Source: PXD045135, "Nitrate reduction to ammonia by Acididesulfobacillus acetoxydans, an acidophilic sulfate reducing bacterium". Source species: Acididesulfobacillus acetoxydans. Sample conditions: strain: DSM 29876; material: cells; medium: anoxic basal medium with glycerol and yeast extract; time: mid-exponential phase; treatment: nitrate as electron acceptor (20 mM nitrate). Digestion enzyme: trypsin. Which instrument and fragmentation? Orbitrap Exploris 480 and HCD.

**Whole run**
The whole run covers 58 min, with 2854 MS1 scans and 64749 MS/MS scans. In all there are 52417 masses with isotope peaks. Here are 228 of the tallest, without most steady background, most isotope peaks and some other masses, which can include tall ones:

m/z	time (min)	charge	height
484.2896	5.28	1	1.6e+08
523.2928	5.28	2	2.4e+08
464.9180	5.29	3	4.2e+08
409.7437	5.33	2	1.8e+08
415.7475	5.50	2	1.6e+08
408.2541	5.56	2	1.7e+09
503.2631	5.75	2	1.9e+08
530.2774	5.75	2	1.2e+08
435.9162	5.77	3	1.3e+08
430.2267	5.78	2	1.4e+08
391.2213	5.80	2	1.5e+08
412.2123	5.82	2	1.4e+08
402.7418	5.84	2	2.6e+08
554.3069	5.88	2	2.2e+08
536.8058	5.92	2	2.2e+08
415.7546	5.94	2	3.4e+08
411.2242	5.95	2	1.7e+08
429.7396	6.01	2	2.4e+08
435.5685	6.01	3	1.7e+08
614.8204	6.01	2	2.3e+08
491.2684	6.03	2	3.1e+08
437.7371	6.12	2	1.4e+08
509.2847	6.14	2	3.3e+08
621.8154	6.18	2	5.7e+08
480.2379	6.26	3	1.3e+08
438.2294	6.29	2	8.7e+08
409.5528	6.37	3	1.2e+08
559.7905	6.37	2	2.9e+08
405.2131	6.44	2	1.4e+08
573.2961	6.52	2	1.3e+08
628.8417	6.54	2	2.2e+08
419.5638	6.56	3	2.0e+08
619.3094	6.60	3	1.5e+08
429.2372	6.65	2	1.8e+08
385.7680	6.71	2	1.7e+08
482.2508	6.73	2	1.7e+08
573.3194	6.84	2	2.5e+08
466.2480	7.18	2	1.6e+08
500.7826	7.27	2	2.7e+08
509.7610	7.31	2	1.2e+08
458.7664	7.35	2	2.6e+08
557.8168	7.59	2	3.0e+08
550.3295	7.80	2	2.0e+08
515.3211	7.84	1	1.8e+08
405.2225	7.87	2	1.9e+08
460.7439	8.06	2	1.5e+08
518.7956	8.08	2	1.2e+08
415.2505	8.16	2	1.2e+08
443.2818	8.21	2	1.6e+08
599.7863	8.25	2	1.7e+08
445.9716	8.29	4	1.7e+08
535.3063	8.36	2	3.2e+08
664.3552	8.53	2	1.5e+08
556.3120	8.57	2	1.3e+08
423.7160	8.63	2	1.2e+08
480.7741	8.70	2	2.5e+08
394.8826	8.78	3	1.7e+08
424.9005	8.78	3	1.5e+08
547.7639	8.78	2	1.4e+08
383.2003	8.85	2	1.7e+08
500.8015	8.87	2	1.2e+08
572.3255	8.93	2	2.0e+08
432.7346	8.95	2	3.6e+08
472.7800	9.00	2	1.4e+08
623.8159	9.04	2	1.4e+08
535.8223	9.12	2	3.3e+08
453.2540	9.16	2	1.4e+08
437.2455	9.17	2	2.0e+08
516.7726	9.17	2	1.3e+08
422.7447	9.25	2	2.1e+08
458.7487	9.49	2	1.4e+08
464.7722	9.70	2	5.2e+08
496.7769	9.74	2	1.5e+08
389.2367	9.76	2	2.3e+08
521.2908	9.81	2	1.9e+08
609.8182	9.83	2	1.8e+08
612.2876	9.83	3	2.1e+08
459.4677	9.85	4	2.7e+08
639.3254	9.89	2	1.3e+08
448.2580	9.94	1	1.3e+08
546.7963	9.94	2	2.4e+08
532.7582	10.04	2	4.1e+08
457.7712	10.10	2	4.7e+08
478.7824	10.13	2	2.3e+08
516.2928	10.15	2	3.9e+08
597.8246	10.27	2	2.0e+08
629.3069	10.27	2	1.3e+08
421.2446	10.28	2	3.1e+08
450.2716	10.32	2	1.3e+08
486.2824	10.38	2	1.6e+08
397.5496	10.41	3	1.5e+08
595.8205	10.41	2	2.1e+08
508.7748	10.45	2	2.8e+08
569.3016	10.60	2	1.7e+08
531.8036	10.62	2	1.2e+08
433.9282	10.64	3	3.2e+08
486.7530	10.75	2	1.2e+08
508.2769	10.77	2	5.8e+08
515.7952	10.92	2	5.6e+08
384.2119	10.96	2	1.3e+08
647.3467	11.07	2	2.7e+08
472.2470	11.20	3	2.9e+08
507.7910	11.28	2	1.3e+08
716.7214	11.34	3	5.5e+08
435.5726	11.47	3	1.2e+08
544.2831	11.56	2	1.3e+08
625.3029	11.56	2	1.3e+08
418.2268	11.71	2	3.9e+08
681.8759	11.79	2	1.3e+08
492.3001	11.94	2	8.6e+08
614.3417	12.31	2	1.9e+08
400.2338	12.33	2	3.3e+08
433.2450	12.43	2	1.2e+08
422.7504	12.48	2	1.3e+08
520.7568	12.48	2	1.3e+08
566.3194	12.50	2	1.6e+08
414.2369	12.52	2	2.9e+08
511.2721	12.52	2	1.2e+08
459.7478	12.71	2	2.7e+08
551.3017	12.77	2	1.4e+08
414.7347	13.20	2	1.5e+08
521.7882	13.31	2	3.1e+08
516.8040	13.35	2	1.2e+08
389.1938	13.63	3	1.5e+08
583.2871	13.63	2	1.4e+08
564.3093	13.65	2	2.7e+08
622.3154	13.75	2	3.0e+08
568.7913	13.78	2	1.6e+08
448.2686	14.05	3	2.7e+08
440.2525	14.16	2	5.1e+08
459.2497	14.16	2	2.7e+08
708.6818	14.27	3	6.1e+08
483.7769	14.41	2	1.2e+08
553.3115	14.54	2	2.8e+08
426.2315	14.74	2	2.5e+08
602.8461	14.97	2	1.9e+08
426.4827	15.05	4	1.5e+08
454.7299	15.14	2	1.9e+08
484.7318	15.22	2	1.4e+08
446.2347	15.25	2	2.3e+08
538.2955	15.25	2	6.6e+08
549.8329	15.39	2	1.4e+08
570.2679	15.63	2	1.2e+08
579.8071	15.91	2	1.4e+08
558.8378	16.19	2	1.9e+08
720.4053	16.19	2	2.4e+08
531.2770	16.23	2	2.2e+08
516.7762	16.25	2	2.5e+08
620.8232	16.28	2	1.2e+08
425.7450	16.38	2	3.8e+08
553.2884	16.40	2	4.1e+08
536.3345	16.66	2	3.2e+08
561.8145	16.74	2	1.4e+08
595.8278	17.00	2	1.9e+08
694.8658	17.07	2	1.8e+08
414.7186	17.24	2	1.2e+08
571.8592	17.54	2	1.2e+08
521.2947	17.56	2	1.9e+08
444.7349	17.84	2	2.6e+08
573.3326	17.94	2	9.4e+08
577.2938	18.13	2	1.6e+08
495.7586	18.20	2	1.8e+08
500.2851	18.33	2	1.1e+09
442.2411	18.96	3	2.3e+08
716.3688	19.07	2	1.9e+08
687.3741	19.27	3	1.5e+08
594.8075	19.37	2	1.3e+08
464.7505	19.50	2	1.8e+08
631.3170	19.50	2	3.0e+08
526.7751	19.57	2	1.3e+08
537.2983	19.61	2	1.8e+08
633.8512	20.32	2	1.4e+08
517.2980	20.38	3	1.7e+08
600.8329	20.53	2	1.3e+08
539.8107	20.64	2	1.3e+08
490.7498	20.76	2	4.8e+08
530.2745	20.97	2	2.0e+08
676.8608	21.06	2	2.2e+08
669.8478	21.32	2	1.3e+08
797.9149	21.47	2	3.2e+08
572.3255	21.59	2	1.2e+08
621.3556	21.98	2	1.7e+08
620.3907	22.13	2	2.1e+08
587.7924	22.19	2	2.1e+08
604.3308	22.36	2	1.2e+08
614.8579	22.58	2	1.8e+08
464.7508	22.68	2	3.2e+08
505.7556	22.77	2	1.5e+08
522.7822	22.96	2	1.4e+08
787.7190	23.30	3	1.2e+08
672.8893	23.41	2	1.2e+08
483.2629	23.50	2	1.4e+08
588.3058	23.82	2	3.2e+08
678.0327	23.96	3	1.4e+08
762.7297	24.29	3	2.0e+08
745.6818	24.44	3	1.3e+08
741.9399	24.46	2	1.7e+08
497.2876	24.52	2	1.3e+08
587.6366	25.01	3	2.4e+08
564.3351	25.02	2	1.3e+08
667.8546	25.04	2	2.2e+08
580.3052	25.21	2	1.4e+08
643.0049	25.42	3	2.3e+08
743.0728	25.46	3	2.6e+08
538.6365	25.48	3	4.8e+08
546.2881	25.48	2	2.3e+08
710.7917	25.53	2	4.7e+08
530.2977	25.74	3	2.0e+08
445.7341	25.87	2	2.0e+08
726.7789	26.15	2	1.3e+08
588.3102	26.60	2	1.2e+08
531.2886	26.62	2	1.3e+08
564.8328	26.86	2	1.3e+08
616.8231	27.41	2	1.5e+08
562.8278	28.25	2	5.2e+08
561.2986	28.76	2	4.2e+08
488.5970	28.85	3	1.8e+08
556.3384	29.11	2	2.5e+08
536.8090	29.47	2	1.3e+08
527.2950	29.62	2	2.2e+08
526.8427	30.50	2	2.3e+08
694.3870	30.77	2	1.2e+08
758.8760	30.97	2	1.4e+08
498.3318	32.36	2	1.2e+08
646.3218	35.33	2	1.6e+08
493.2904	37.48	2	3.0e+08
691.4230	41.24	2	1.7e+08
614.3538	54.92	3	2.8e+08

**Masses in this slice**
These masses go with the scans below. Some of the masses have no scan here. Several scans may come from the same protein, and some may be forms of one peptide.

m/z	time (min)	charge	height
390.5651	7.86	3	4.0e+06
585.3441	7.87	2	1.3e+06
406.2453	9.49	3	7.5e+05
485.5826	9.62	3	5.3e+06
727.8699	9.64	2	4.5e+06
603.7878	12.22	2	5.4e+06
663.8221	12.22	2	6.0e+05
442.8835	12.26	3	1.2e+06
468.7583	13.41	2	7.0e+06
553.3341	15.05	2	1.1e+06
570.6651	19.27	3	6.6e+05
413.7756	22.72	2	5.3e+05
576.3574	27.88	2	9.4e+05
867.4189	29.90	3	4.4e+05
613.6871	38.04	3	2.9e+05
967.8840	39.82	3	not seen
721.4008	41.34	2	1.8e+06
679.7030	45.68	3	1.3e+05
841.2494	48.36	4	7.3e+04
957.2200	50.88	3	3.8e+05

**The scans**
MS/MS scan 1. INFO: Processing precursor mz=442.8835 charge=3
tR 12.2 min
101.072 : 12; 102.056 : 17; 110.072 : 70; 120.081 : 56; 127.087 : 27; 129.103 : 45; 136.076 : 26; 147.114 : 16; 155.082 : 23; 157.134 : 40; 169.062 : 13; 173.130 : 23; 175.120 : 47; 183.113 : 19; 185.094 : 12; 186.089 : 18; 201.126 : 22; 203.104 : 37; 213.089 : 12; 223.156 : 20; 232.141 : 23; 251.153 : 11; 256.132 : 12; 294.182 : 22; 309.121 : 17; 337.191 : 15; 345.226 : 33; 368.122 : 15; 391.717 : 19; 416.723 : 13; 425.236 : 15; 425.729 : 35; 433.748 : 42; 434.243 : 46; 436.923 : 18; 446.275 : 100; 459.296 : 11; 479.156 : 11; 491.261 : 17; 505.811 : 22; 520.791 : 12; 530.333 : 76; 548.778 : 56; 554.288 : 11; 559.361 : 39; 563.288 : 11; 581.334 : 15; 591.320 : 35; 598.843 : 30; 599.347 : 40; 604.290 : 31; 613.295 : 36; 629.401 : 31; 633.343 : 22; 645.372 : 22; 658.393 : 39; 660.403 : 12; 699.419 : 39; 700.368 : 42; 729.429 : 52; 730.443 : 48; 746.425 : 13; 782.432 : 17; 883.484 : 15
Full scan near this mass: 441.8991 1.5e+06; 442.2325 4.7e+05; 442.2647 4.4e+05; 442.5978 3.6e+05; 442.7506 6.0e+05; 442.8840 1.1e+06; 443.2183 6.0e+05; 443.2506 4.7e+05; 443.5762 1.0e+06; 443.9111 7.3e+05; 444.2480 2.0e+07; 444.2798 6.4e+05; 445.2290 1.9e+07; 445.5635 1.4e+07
Best candidate: TEDDHAQELLR, 0.99
Protein: Pyridoxamine 5'-phosphate oxidase (DEACI_1155, A0A8S0WWX2)
Marked peaks: 175.120 y1; 530.333 y4; 658.393 y5; 729.429 y6; 433.748 y7^2+; 491.261 y8^2+; 548.778 y9^2+; 613.295 y10^2+; 425.236 y7-NH3^2+; 604.290 y10-H2O^2+; 213.089 b2-H2O; 203.104 a2; 368.122 int. DDH; 101.072 Imm-Q; 102.056 Imm-E; 110.072 Imm-H

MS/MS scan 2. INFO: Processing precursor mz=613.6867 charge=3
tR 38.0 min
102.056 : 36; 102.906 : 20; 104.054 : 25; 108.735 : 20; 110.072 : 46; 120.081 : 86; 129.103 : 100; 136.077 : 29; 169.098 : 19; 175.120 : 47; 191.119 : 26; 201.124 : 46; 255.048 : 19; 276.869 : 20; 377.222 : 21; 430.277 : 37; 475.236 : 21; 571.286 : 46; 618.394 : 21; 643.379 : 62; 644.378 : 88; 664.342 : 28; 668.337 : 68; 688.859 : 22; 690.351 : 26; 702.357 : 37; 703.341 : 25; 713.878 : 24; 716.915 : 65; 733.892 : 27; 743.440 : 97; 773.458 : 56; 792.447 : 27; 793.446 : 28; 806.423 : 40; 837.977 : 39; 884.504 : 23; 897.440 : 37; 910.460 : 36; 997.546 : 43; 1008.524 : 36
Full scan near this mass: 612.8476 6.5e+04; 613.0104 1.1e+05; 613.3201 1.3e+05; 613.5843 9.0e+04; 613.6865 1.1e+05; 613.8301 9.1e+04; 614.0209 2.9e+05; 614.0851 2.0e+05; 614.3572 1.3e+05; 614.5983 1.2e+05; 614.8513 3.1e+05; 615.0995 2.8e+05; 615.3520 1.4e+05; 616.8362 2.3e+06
Best candidate: GKLDLAQAEAVVDVIAAR, 0.90
Protein: tRNA modification GTPase MnmE (mnmE, A0A8S0XUX2)
Marked peaks: 175.120 y1; 430.277 y4; 644.378 y6; 743.440 y7; 997.546 b10; 169.098 b2-NH3; 102.056 Imm-E

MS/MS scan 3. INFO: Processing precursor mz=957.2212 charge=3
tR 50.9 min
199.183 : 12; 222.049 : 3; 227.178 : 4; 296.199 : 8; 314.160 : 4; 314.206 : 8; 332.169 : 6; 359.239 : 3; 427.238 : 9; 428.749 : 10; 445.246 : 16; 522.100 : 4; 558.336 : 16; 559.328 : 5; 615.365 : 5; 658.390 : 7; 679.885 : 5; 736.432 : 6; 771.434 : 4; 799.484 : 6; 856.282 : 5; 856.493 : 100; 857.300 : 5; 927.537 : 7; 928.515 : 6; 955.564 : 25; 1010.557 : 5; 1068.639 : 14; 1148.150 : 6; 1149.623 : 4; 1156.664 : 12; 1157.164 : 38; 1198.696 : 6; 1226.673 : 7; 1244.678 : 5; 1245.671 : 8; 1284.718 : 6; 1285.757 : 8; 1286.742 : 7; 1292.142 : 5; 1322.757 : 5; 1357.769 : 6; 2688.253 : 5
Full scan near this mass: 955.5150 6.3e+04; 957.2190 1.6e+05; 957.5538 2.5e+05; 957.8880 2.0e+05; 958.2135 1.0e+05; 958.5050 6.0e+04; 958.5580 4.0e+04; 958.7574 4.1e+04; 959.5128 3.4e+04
Best candidate: LLSMLPPLHVALAQTSELVPTVAEALR, 0.90
Protein: 5-formyltetrahydrofolate cyclo-ligase-like domain protein (DEACI_1651, A0A8S0W2U0)
Marked peaks: 359.239 y3; 559.328 y5; 658.390 y6; 856.493 y8; 428.749 y8^2+; 955.564 y9; 1068.639 y10; 1284.718 y12; 1156.664 y22^2+; 227.178 b2; 314.206 b3; 445.246 b4; 558.336 b5; 1285.757 b12; 1148.150 y22-NH3^2+; 296.199 b3-H2O; 427.238 b4-H2O; 199.183 a2; 615.365 int. PPLHVA

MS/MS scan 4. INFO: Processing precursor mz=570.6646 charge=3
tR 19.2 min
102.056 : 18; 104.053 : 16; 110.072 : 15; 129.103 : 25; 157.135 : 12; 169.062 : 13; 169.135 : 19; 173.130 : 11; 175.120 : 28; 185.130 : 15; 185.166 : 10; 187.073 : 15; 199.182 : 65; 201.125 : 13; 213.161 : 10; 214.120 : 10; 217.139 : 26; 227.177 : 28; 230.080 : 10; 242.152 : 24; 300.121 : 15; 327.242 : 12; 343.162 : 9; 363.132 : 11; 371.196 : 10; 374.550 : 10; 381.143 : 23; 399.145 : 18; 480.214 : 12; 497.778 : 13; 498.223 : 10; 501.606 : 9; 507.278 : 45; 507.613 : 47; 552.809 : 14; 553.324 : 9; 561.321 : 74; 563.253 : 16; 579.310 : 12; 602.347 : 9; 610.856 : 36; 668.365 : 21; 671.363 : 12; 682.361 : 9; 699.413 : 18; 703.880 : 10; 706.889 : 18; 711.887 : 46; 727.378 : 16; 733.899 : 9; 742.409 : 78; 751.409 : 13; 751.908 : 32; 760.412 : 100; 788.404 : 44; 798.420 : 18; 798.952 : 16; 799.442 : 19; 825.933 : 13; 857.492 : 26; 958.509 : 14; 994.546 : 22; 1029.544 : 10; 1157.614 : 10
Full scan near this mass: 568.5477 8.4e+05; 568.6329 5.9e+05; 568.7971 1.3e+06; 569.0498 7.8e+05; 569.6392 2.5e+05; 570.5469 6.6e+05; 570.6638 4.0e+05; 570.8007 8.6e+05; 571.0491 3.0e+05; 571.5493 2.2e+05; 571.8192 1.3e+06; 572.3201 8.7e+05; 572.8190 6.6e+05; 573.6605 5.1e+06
Best candidate: LLAAAIYHGTPIGEKR, 0.99
Protein: CRISPR-associated protein TM1802 (DEACI_0127, A0A8S0Y048)
Marked peaks: 175.120 y1; 699.413 y6; 857.492 y8; 994.546 y9; 497.778 y9^2+; 1157.614 y10; 579.310 y10^2+; 671.363 y12^2+; 706.889 y13^2+; 742.409 y14^2+; 798.952 y15^2+; 227.177 b2; 733.899 y14-NH3^2+; 602.347 b12-H2O^2+; 199.182 a2; 214.120 int. AAA; 102.056 Imm-E; 110.072 Imm-H

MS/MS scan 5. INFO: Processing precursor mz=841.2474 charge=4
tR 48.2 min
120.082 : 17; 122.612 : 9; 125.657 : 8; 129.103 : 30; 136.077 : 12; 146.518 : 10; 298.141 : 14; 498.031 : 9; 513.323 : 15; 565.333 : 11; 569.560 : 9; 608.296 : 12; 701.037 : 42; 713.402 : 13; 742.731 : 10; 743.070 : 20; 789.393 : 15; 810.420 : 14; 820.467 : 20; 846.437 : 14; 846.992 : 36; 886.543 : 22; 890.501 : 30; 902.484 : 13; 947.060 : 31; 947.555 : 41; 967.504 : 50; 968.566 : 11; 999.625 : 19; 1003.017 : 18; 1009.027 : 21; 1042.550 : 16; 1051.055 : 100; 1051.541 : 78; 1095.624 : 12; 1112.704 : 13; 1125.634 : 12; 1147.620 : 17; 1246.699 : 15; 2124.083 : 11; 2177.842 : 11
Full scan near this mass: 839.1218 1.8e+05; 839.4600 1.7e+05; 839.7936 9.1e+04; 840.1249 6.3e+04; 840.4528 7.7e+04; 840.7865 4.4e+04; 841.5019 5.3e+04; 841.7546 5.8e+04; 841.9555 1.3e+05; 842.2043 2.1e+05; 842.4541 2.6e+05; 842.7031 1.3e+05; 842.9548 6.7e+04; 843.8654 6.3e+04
Best candidate: ALKPSLIYLIGGSGVISPAVSEEIAAALKPAAVR, 0.60; other, 0.40
Protein: Lytic transglycosylase catalytic (DEACI_0519, A0A8S0XVF8), if the peptide is right
Marked peaks: 513.323 y5; 713.402 y14^2+; 846.992 y17^2+; 890.501 y18^2+; 947.060 y19^2+; 1125.634 y24^2+; 886.543 b8; 999.625 b9; 1112.704 b10; 136.077 Imm-Y; 947.555 y19^2+ iso1

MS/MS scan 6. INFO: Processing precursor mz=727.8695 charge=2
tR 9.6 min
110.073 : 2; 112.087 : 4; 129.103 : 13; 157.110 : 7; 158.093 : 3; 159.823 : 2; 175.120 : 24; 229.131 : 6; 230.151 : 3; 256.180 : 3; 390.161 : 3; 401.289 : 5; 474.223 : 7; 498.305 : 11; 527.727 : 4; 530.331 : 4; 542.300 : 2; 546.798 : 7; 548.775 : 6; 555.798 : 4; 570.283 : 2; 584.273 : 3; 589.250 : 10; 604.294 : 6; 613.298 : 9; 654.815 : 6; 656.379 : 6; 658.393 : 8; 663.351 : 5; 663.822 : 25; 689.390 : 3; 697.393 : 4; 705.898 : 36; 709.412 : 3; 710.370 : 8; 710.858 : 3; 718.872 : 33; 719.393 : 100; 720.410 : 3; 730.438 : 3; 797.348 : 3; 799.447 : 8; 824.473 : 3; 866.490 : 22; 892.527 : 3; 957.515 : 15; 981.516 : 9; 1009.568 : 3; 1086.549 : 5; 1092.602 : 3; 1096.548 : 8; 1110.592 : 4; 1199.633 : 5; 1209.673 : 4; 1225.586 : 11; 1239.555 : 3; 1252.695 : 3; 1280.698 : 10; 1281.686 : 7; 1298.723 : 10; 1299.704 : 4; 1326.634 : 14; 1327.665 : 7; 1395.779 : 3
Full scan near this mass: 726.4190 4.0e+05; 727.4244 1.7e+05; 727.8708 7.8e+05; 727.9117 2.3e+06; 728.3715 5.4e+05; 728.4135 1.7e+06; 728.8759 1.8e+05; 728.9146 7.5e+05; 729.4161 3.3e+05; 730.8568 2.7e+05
Against scan 1, this peptide measures about 128.10 Da heavier. Recurring here: scan 1's y1, y4, y5, y9^2+ and y10^2+.
Best candidate: KTEDDHAQELLR, 0.99
Protein: Pyridoxamine 5'-phosphate oxidase (DEACI_1155, A0A8S0WWX2)
Marked peaks: 175.120 y1; 401.289 y3; 530.331 y4; 658.393 y5; 866.490 y7; 981.516 y8; 1096.548 y9; 548.775 y9^2+; 1225.586 y10; 613.298 y10^2+; 1326.634 y11; 663.822 y11^2+; 230.151 b2; 474.223 b4; 589.250 b5; 797.348 b7; 527.727 b9^2+; 584.273 b10^2+; 157.110 y1-H2O; 158.093 y1-NH3; 604.294 y10-H2O^2+; 654.815 y11-H2O^2+; 718.872 precursor-H2O^2+; 110.073 Imm-H; 112.087 Imm-R-NH3

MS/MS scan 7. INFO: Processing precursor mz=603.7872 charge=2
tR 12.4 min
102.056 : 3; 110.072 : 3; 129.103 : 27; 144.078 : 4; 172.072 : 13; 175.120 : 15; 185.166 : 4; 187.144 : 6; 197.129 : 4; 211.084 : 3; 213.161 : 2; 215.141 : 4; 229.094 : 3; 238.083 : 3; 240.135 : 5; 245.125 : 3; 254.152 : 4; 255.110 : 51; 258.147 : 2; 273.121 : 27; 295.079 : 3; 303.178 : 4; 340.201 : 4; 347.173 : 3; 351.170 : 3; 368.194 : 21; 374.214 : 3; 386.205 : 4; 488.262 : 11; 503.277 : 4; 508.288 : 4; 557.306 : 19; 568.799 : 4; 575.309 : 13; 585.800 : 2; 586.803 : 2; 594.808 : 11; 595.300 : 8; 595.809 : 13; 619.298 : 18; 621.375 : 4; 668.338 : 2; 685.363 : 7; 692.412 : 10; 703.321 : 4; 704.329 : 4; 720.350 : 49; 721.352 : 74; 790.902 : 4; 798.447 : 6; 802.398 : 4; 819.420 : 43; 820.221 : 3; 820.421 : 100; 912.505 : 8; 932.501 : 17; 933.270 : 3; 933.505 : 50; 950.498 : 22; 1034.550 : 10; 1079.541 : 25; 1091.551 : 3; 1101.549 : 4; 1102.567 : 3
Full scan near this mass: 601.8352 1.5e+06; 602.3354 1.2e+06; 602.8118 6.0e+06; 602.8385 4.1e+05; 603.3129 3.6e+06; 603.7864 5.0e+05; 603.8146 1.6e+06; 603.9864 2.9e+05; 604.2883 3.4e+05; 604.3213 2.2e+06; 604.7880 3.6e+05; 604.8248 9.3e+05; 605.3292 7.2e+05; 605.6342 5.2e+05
Best candidate: not identified
Seems to contain ions of: NGTIVTMNAQR (2+, m/z 602.81): 172.072 b2; 175.120 y1; 273.121 b3; 303.178 y2; 374.214 y3; 386.205 b4; 619.298 y5; 720.350 y6; 819.420 y7; 932.501 y8

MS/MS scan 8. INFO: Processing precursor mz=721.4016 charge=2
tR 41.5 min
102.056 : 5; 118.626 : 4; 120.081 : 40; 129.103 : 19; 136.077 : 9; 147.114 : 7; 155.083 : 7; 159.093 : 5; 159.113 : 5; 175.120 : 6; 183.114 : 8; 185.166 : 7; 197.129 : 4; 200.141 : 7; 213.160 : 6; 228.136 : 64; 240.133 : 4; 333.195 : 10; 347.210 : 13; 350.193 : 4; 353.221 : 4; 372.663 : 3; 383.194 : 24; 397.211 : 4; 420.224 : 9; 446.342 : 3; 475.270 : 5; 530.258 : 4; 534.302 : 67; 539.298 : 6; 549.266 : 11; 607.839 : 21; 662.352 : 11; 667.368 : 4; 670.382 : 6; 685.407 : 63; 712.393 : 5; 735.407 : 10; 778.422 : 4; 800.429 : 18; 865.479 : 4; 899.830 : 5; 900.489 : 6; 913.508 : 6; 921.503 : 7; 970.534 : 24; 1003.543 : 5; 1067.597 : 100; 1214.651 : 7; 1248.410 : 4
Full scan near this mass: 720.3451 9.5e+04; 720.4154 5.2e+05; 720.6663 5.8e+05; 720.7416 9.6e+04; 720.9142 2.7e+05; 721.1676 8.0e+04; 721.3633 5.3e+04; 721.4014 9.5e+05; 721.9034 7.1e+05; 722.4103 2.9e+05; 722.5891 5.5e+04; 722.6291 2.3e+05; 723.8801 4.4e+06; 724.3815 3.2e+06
Best candidate: AGVFPGIDPLAAWK, 0.99
Protein: CRISPR-associated protein TM1802 (DEACI_0127, A0A8S0Y048)
Marked peaks: 147.114 y1; 333.195 y2; 475.270 y4; 685.407 y6; 800.429 y7; 970.534 y9; 1067.597 y10; 534.302 y10^2+; 607.839 y11^2+; 228.136 b3; 129.103 y1-H2O; 200.141 a3; 712.393 precursor-H2O^2+; 155.083 int. PG; 353.221 int. PLAA; 383.194 int. PGID; 397.211 int. DPLA; 539.298 int. PLAAW; 120.081 Imm-F; 159.093 Imm-W
Another precursor seems to contribute: ILAEKDPAKLPWKELGVDIVIESTGR (4+, m/z 720.16): 175.120 y1; 420.224 y4; 549.266 y5; 662.352 y6; 670.382 b6

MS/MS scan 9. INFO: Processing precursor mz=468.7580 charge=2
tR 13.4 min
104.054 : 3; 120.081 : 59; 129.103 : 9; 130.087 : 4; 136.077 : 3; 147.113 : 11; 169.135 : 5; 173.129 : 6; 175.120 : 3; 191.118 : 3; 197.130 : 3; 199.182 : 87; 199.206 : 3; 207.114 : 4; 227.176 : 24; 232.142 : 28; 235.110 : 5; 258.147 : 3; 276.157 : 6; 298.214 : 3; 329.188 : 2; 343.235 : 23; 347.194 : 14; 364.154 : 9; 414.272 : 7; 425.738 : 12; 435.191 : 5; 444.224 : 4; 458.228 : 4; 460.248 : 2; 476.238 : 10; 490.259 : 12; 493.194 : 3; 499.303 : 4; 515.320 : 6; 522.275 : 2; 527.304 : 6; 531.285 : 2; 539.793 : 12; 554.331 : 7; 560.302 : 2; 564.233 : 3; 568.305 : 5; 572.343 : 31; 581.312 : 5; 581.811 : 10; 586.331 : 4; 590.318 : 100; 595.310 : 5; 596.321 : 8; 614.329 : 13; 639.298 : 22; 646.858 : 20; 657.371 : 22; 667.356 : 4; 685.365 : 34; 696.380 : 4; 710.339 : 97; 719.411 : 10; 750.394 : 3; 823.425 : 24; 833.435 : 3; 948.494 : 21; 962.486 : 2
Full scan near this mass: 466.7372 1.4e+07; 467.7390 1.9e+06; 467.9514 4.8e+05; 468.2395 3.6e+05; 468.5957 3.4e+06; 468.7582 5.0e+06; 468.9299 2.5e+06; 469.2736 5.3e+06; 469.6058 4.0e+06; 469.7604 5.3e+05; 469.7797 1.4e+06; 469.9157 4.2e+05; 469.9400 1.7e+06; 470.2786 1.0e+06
Best candidate: LLAYEAEK, 0.99
Protein: CRISPR-associated protein TM1802 (DEACI_0127, A0A8S0Y048)
Marked peaks: 147.113 y1; 276.157 y2; 347.194 y3; 476.238 y4; 639.298 y5; 710.339 y6; 823.425 y7; 227.176 b2; 298.214 b3; 590.318 b5; 129.103 y1-H2O; 130.087 y1-NH3; 258.147 y2-H2O; 329.188 y3-H2O; 458.228 y4-H2O; 199.182 a2; 460.248 precursor-NH3^2+; 207.114 int. AY-CO; 235.110 int. AY; 364.154 int. AYE; 435.191 int. AYEA; 493.194 int. YEAE; 136.077 Imm-Y
Another precursor seems to contribute: ALRGESAFGTAPVK (3+, m/z 468.60): 343.235 y3; 414.272 y4; 515.320 y5; 572.343 y6; 614.329 b6; 685.365 b7; 719.411 y7

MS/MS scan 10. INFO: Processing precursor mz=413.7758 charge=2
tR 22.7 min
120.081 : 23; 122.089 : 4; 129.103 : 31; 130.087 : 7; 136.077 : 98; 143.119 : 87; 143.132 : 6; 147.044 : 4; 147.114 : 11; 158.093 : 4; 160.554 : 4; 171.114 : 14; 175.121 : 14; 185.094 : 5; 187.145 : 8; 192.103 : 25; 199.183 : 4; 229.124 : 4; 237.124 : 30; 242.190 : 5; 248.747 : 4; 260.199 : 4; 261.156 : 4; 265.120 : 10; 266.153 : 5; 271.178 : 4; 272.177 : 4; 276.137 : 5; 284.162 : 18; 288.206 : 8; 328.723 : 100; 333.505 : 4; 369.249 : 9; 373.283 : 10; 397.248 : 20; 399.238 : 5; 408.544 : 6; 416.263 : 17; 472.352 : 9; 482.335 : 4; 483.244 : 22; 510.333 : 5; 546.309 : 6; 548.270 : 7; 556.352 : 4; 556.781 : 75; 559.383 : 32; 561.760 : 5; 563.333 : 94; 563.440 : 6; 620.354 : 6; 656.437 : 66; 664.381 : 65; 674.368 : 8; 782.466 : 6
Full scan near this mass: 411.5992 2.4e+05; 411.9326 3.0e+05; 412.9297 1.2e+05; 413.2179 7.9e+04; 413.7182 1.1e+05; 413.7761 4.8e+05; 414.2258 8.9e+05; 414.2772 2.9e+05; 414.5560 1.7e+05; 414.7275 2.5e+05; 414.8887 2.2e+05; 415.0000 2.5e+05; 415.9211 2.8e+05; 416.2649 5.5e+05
Best candidate: GIPSVILK, 0.99
Protein: Lytic transglycosylase catalytic (DEACI_0519, A0A8S0XVF8)
Marked peaks: 147.114 y1; 260.199 y2; 373.283 y3; 472.352 y4; 559.383 y5; 656.437 y6; 328.723 y6^2+; 171.114 b2; 129.103 y1-H2O; 130.087 y1-NH3; 242.190 y2-H2O; 143.119 a2; 266.153 int. PSV-H2O; 284.162 int. PSV; 397.248 int. IPSV; 510.333 int. PSVIL

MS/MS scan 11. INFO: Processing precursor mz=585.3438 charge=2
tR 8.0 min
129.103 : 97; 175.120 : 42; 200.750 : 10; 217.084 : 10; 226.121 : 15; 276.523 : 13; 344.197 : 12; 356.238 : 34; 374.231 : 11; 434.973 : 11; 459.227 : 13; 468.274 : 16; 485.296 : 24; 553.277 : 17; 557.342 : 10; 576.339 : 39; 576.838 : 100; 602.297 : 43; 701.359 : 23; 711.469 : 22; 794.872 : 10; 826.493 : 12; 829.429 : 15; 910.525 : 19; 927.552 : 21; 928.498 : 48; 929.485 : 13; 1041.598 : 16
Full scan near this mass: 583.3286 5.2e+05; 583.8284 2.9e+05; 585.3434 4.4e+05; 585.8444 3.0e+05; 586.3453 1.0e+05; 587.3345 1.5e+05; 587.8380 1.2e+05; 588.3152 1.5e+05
Best candidate: NKTDLLPGRR, 0.99
Protein: tRNA modification GTPase MnmE (mnmE, A0A8S0XUX2)
Marked peaks: 175.120 y1; 485.296 y4; 711.469 y6; 356.238 y6^2+; 826.493 y7; 927.552 y8; 344.197 b3; 459.227 b4; 468.274 y4-NH3; 910.525 y8-NH3; 226.121 b2-NH3; 576.339 precursor-H2O^2+; 576.838 precursor-NH3^2+; 217.084 int. TD

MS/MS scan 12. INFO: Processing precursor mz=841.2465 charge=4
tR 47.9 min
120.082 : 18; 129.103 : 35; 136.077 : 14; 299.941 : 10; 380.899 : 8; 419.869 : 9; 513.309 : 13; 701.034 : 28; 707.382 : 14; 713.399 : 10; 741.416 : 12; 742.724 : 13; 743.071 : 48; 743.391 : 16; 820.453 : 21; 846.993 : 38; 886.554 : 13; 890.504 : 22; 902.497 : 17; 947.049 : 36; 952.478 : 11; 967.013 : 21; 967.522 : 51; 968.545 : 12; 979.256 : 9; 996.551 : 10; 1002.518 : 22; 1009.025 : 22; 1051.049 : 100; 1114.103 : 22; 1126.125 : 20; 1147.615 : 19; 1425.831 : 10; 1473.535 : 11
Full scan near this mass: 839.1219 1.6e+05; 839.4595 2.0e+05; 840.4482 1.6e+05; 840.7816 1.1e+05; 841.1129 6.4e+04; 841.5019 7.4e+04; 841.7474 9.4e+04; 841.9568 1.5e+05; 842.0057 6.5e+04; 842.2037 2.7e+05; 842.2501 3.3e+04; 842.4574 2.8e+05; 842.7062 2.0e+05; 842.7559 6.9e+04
Best candidate: ALKPSLIYLIGGSGVISPAVSEEIAAALKPAAVR, 0.60; other, 0.40
Protein: Lytic transglycosylase catalytic (DEACI_0519, A0A8S0XVF8), if the peptide is right
Marked peaks: 513.309 y5; 1425.831 y14; 713.399 y14^2+; 846.993 y17^2+; 890.504 y18^2+; 947.049 y19^2+; 886.554 b8; 136.077 Imm-Y

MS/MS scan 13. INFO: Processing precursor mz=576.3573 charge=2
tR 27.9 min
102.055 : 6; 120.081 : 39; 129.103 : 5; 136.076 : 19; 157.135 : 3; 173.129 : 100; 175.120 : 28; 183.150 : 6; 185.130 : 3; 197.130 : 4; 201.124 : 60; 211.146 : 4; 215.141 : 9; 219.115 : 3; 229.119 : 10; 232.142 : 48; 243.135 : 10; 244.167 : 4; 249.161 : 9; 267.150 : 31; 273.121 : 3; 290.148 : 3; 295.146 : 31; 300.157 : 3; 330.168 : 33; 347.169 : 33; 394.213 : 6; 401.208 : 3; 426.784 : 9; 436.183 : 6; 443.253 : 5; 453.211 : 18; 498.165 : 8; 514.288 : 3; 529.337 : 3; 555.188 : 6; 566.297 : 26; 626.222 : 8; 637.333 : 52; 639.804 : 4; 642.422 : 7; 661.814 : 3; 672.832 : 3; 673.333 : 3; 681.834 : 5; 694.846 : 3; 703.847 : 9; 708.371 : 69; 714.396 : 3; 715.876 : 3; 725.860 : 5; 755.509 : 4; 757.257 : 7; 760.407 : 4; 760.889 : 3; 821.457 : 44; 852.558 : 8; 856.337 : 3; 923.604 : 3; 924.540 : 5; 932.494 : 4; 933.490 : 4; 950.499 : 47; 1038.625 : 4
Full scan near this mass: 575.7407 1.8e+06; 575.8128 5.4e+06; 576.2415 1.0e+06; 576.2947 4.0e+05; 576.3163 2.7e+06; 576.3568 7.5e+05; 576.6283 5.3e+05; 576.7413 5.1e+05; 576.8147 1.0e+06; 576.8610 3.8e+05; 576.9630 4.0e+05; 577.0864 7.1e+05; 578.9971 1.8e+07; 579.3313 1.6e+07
Best candidate: LDAPILLTAPK, 0.90
Protein: Lytic transglycosylase catalytic (DEACI_0519, A0A8S0XVF8)
Marked peaks: 244.167 y2; 529.337 y5; 642.422 y6; 755.509 y7; 852.558 y8; 426.784 y8^2+; 923.604 y9; 1038.625 y10; 229.119 b2; 300.157 b3; 129.103 y1-H2O; 201.124 a2
Another precursor seems to contribute: SLELAAIYDR (2+, m/z 575.81): 175.120 y1; 290.148 y2; 330.168 b3; 443.253 b4; 453.211 y3; 514.288 b5; 566.297 y4; 637.333 y5; 708.371 y6; 821.457 y7; 950.499 y8

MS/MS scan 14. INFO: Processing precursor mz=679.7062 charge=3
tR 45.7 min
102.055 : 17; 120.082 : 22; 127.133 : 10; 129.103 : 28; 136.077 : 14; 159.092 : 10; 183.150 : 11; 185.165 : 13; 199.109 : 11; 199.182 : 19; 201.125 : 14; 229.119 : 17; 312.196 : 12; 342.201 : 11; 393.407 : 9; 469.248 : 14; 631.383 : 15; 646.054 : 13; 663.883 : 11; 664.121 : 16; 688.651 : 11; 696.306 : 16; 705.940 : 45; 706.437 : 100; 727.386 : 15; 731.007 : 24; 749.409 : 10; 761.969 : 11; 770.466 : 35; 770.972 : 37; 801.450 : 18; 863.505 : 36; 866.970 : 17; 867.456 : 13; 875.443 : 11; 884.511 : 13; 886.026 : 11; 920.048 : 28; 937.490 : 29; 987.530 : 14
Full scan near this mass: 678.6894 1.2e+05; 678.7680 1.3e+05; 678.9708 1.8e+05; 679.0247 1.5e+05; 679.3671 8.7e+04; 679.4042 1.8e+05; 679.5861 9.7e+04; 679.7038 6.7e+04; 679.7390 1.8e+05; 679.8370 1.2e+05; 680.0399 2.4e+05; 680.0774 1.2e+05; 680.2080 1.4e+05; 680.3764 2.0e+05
Best candidate: RAEDIAAFLIPFFRENK, 0.55; other, 0.45
Protein: 5-formyltetrahydrofolate cyclo-ligase-like domain protein (DEACI_1651, A0A8S0W2U0), if the peptide is right
Marked peaks: 937.490 y7; 469.248 y7^2+; 727.386 b7; 987.530 b9; 129.103 y1-H2O; 102.055 Imm-E; 120.082 Imm-F

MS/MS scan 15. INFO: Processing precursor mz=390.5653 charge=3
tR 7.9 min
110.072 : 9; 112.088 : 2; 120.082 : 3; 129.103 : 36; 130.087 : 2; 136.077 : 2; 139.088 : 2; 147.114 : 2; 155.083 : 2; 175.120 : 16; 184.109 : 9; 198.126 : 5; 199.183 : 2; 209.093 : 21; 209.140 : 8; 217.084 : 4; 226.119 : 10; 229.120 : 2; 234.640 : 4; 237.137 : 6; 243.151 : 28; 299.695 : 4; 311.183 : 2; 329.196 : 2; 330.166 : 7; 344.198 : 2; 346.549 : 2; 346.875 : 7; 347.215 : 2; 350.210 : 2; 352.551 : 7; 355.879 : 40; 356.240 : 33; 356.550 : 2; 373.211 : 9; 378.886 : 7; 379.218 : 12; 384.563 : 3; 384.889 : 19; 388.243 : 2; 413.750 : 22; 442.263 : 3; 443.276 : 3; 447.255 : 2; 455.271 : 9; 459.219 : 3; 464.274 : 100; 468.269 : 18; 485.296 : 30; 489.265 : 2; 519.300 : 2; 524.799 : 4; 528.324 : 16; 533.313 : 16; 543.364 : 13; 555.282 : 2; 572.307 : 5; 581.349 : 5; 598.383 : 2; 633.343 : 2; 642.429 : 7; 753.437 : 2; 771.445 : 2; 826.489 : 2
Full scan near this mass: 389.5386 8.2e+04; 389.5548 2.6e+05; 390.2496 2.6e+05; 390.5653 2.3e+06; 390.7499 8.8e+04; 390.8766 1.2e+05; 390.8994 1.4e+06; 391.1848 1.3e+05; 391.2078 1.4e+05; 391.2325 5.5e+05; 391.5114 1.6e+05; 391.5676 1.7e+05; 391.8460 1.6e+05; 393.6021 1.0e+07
Same neutral mass as scan 11, in a different charge state and at about the same time. Shared peaks include scan 11's b3, b4, y1, y4, y6^2+ and y7.
Best candidate: NKTDLLPGRR, 0.99
Protein: tRNA modification GTPase MnmE (mnmE, A0A8S0XUX2)
Marked peaks: 175.120 y1; 388.243 y3; 485.296 y4; 243.151 y4^2+; 598.383 y5; 299.695 y5^2+; 356.240 y6^2+; 826.489 y7; 413.750 y7^2+; 464.274 y8^2+; 528.324 y9^2+; 352.551 y9^3+; 344.198 b3; 459.219 b4; 572.307 b5; 468.269 y4-NH3; 234.640 y4-NH3^2+; 581.349 y5-NH3; 455.271 y8-H2O^2+; 226.119 b2-NH3; 555.282 b5-NH3; 384.563 precursor-H2O^3+; 384.889 precursor-NH3^3+; 155.083 int. PG; 217.084 int. TD; 229.120 int. DL; 311.183 int. PGR; 330.166 int. TDL; 112.088 Imm-R-NH3

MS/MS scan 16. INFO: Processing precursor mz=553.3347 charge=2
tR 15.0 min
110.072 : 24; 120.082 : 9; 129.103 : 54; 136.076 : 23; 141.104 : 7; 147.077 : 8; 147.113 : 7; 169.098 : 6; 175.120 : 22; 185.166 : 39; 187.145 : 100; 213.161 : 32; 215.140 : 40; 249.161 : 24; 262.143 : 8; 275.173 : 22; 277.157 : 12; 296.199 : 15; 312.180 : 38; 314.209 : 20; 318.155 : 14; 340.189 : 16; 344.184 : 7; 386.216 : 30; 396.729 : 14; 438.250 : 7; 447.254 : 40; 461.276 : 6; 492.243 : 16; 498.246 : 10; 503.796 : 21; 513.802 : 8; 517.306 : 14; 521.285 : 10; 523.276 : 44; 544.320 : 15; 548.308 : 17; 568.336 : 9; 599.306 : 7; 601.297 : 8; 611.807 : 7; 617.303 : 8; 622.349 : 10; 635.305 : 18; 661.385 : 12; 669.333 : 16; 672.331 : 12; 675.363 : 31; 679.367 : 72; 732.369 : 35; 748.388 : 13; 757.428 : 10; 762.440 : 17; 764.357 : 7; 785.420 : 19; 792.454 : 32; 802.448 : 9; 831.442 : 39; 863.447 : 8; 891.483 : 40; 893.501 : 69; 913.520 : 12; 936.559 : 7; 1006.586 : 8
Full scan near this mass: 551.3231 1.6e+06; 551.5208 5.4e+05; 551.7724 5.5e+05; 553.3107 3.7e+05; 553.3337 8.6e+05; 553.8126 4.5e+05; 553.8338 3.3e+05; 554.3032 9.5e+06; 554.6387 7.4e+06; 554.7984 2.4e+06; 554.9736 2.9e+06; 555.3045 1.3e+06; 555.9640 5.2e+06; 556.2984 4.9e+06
Best candidate: VLTIGVHGPGR, 0.90
Protein: 5-formyltetrahydrofolate cyclo-ligase-like domain protein (DEACI_1651, A0A8S0W2U0)
Marked peaks: 175.120 y1; 386.216 y4; 523.276 y5; 262.143 y5^2+; 622.349 y6; 679.367 y7; 340.189 y7^2+; 792.454 y8; 396.729 y8^2+; 893.501 y9; 447.254 y9^2+; 1006.586 y10; 503.796 y10^2+; 213.161 b2; 314.209 b3; 438.250 y9-H2O^2+; 296.199 b3-H2O; 185.166 a2; 544.320 precursor-H2O^2+; 110.072 Imm-H
Another precursor seems to contribute: TLETLSSVKQ (2+, m/z 553.31): 147.077 y1; 215.140 b2; 275.173 y2; 344.184 b3; 461.276 y4; 548.308 y5; 762.440 y7; 891.483 y8

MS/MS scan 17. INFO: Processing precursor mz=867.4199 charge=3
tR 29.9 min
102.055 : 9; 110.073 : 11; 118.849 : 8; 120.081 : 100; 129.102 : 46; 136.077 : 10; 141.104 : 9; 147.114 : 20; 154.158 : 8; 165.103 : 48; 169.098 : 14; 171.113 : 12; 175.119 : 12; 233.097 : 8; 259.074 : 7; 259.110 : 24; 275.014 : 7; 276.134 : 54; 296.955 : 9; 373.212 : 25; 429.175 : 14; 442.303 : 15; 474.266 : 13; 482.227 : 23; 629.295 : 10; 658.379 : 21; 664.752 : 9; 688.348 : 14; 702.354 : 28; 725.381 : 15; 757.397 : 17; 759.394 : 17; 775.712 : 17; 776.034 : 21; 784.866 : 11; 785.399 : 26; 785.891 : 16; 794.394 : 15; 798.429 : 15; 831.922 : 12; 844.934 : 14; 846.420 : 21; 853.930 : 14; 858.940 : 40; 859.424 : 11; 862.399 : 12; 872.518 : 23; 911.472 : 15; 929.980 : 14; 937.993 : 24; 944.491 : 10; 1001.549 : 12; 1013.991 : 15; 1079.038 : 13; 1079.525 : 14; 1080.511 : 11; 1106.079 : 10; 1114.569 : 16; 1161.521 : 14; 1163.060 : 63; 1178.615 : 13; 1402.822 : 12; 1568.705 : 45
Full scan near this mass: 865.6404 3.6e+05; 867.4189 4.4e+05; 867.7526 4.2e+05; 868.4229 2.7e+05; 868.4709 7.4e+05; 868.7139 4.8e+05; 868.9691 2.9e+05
Best candidate: FQPAMESLKPYFGEESGIDTPEK, 0.90
Protein: CRISPR-associated protein TM1802 (DEACI_0127, A0A8S0Y048)
Marked peaks: 147.114 y1; 373.212 y3; 702.354 y6; 759.394 y7; 846.420 y8; 1161.521 y11; 1568.705 y14; 784.866 y14^2+; 276.134 b2; 1163.060 b21^2+; 129.102 y1-H2O; 259.110 b2-NH3; 629.295 int. PAMESL; 102.055 Imm-E; 120.081 Imm-F; 136.077 Imm-Y

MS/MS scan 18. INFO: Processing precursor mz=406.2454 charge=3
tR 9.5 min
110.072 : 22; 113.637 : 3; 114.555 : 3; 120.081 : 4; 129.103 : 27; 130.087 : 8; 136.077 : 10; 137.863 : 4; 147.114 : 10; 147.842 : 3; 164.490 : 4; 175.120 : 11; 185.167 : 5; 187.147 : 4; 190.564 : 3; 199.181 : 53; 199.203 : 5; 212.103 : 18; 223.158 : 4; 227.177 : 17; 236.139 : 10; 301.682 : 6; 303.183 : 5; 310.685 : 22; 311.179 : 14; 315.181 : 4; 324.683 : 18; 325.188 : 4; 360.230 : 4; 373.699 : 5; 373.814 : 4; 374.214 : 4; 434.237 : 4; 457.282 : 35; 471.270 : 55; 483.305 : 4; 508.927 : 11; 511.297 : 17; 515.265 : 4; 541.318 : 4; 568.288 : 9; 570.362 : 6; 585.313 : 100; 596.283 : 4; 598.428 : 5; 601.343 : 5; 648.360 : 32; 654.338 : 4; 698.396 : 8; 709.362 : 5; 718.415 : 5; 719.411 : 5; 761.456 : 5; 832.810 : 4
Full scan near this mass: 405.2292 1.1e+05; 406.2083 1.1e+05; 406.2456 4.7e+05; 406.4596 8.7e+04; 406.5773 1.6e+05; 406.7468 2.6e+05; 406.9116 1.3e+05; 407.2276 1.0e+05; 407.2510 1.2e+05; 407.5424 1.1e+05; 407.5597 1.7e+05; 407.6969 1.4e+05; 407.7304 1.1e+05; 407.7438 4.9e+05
Best candidate: no reliable match

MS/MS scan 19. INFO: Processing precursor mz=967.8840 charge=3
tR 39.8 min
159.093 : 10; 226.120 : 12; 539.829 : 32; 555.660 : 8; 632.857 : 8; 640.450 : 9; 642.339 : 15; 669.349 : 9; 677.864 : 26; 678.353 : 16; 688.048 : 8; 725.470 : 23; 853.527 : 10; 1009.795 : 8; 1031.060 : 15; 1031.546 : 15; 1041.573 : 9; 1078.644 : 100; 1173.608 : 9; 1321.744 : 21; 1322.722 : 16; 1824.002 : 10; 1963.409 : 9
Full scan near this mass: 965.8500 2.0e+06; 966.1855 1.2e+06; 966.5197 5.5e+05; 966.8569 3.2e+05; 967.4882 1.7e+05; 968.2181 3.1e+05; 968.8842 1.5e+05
Best candidate: IAGSDRVATAVNQALLGWPQGAPAVVLAR, 0.90
Protein: Lytic transglycosylase catalytic (DEACI_0519, A0A8S0XVF8)
Marked peaks: 725.470 y7; 853.527 y9; 1078.644 y11; 539.829 y11^2+; 632.857 y12^2+; 1321.744 y13; 1041.573 b11; 642.339 b13^2+; 677.864 b14^2+; 1824.002 b18; 669.349 b14-NH3^2+; 226.120 int. PQ; 159.093 Imm-W

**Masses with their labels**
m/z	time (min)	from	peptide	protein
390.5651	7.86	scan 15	NKTDLLPGRR	mnmE
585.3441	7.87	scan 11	NKTDLLPGRR	mnmE
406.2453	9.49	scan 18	unknown	-
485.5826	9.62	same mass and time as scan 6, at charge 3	KTEDDHAQELLR	Pyridoxamine 5'-phosphate oxidase (A0A8S0WWX2)
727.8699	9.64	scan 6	KTEDDHAQELLR	Pyridoxamine 5'-phosphate oxidase (A0A8S0WWX2)
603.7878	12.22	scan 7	unknown	-
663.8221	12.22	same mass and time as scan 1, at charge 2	TEDDHAQELLR	Pyridoxamine 5'-phosphate oxidase (A0A8S0WWX2)
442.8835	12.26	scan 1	TEDDHAQELLR	Pyridoxamine 5'-phosphate oxidase (A0A8S0WWX2)
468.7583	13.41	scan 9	LLAYEAEK	CRISPR-associated protein TM1802 (A0A8S0Y048)
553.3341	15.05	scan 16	VLTIGVHGPGR	5-formyltetrahydrofolate cyclo-ligase-like domain protein (A0A8S0W2U0)
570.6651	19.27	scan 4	LLAAAIYHGTPIGEKR	CRISPR-associated protein TM1802 (A0A8S0Y048)
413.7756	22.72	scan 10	GIPSVILK	Lytic transglycosylase catalytic (A0A8S0XVF8)
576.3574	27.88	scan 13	LDAPILLTAPK	Lytic transglycosylase catalytic (A0A8S0XVF8)
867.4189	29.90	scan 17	FQPAMESLKPYFGEESGIDTPEK	CRISPR-associated protein TM1802 (A0A8S0Y048)
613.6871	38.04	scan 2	GKLDLAQAEAVVDVIAAR	mnmE
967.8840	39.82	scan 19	IAGSDRVATAVNQALLGWPQGAPAVVLAR	Lytic transglycosylase catalytic (A0A8S0XVF8)
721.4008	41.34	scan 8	AGVFPGIDPLAAWK	CRISPR-associated protein TM1802 (A0A8S0Y048)
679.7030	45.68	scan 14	RAEDIAAFLIPFFRENK (uncertain)	5-formyltetrahydrofolate cyclo-ligase-like domain protein (A0A8S0W2U0), if the peptide is right
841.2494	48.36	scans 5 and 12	ALKPSLIYLIGGSGVISPAVSEEIAAALKPAAVR (uncertain)	Lytic transglycosylase catalytic (A0A8S0XVF8), if the peptide is right
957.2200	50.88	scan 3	LLSMLPPLHVALAQTSELVPTVAEALR	5-formyltetrahydrofolate cyclo-ligase-like domain protein (A0A8S0W2U0)

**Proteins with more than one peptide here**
- Scans 1 and 6: 2 peptides of Pyridoxamine 5'-phosphate oxidase (DEACI_1155, A0A8S0WWX2). These scans cover residues 11-22 of its 154 residues.
- Scans 2, 11 and 15: 2 peptides of tRNA modification GTPase MnmE (mnmE, A0A8S0XUX2). These scans cover residues 124-141 and 334-343 of its 478 residues.
- Scans 3 and 16: 2 peptides of 5-formyltetrahydrofolate cyclo-ligase-like domain protein (DEACI_1651, A0A8S0W2U0). These scans cover residues 115-141 and 168-178 of its 192 residues. Scan 14 may belong here too.
- Scans 4, 8, 9 and 17: 4 peptides of CRISPR-associated protein TM1802 (DEACI_0127, A0A8S0Y048). These scans cover residues 267-280, 466-481, 550-572 and 625-632 of its 687 residues.
- Scans 10, 13 and 19: 3 peptides of Lytic transglycosylase catalytic (DEACI_0519, A0A8S0XVF8). These scans cover residues 62-69, 322-350 and 367-377 of its 628 residues. Scans 5 and 12 may belong here too.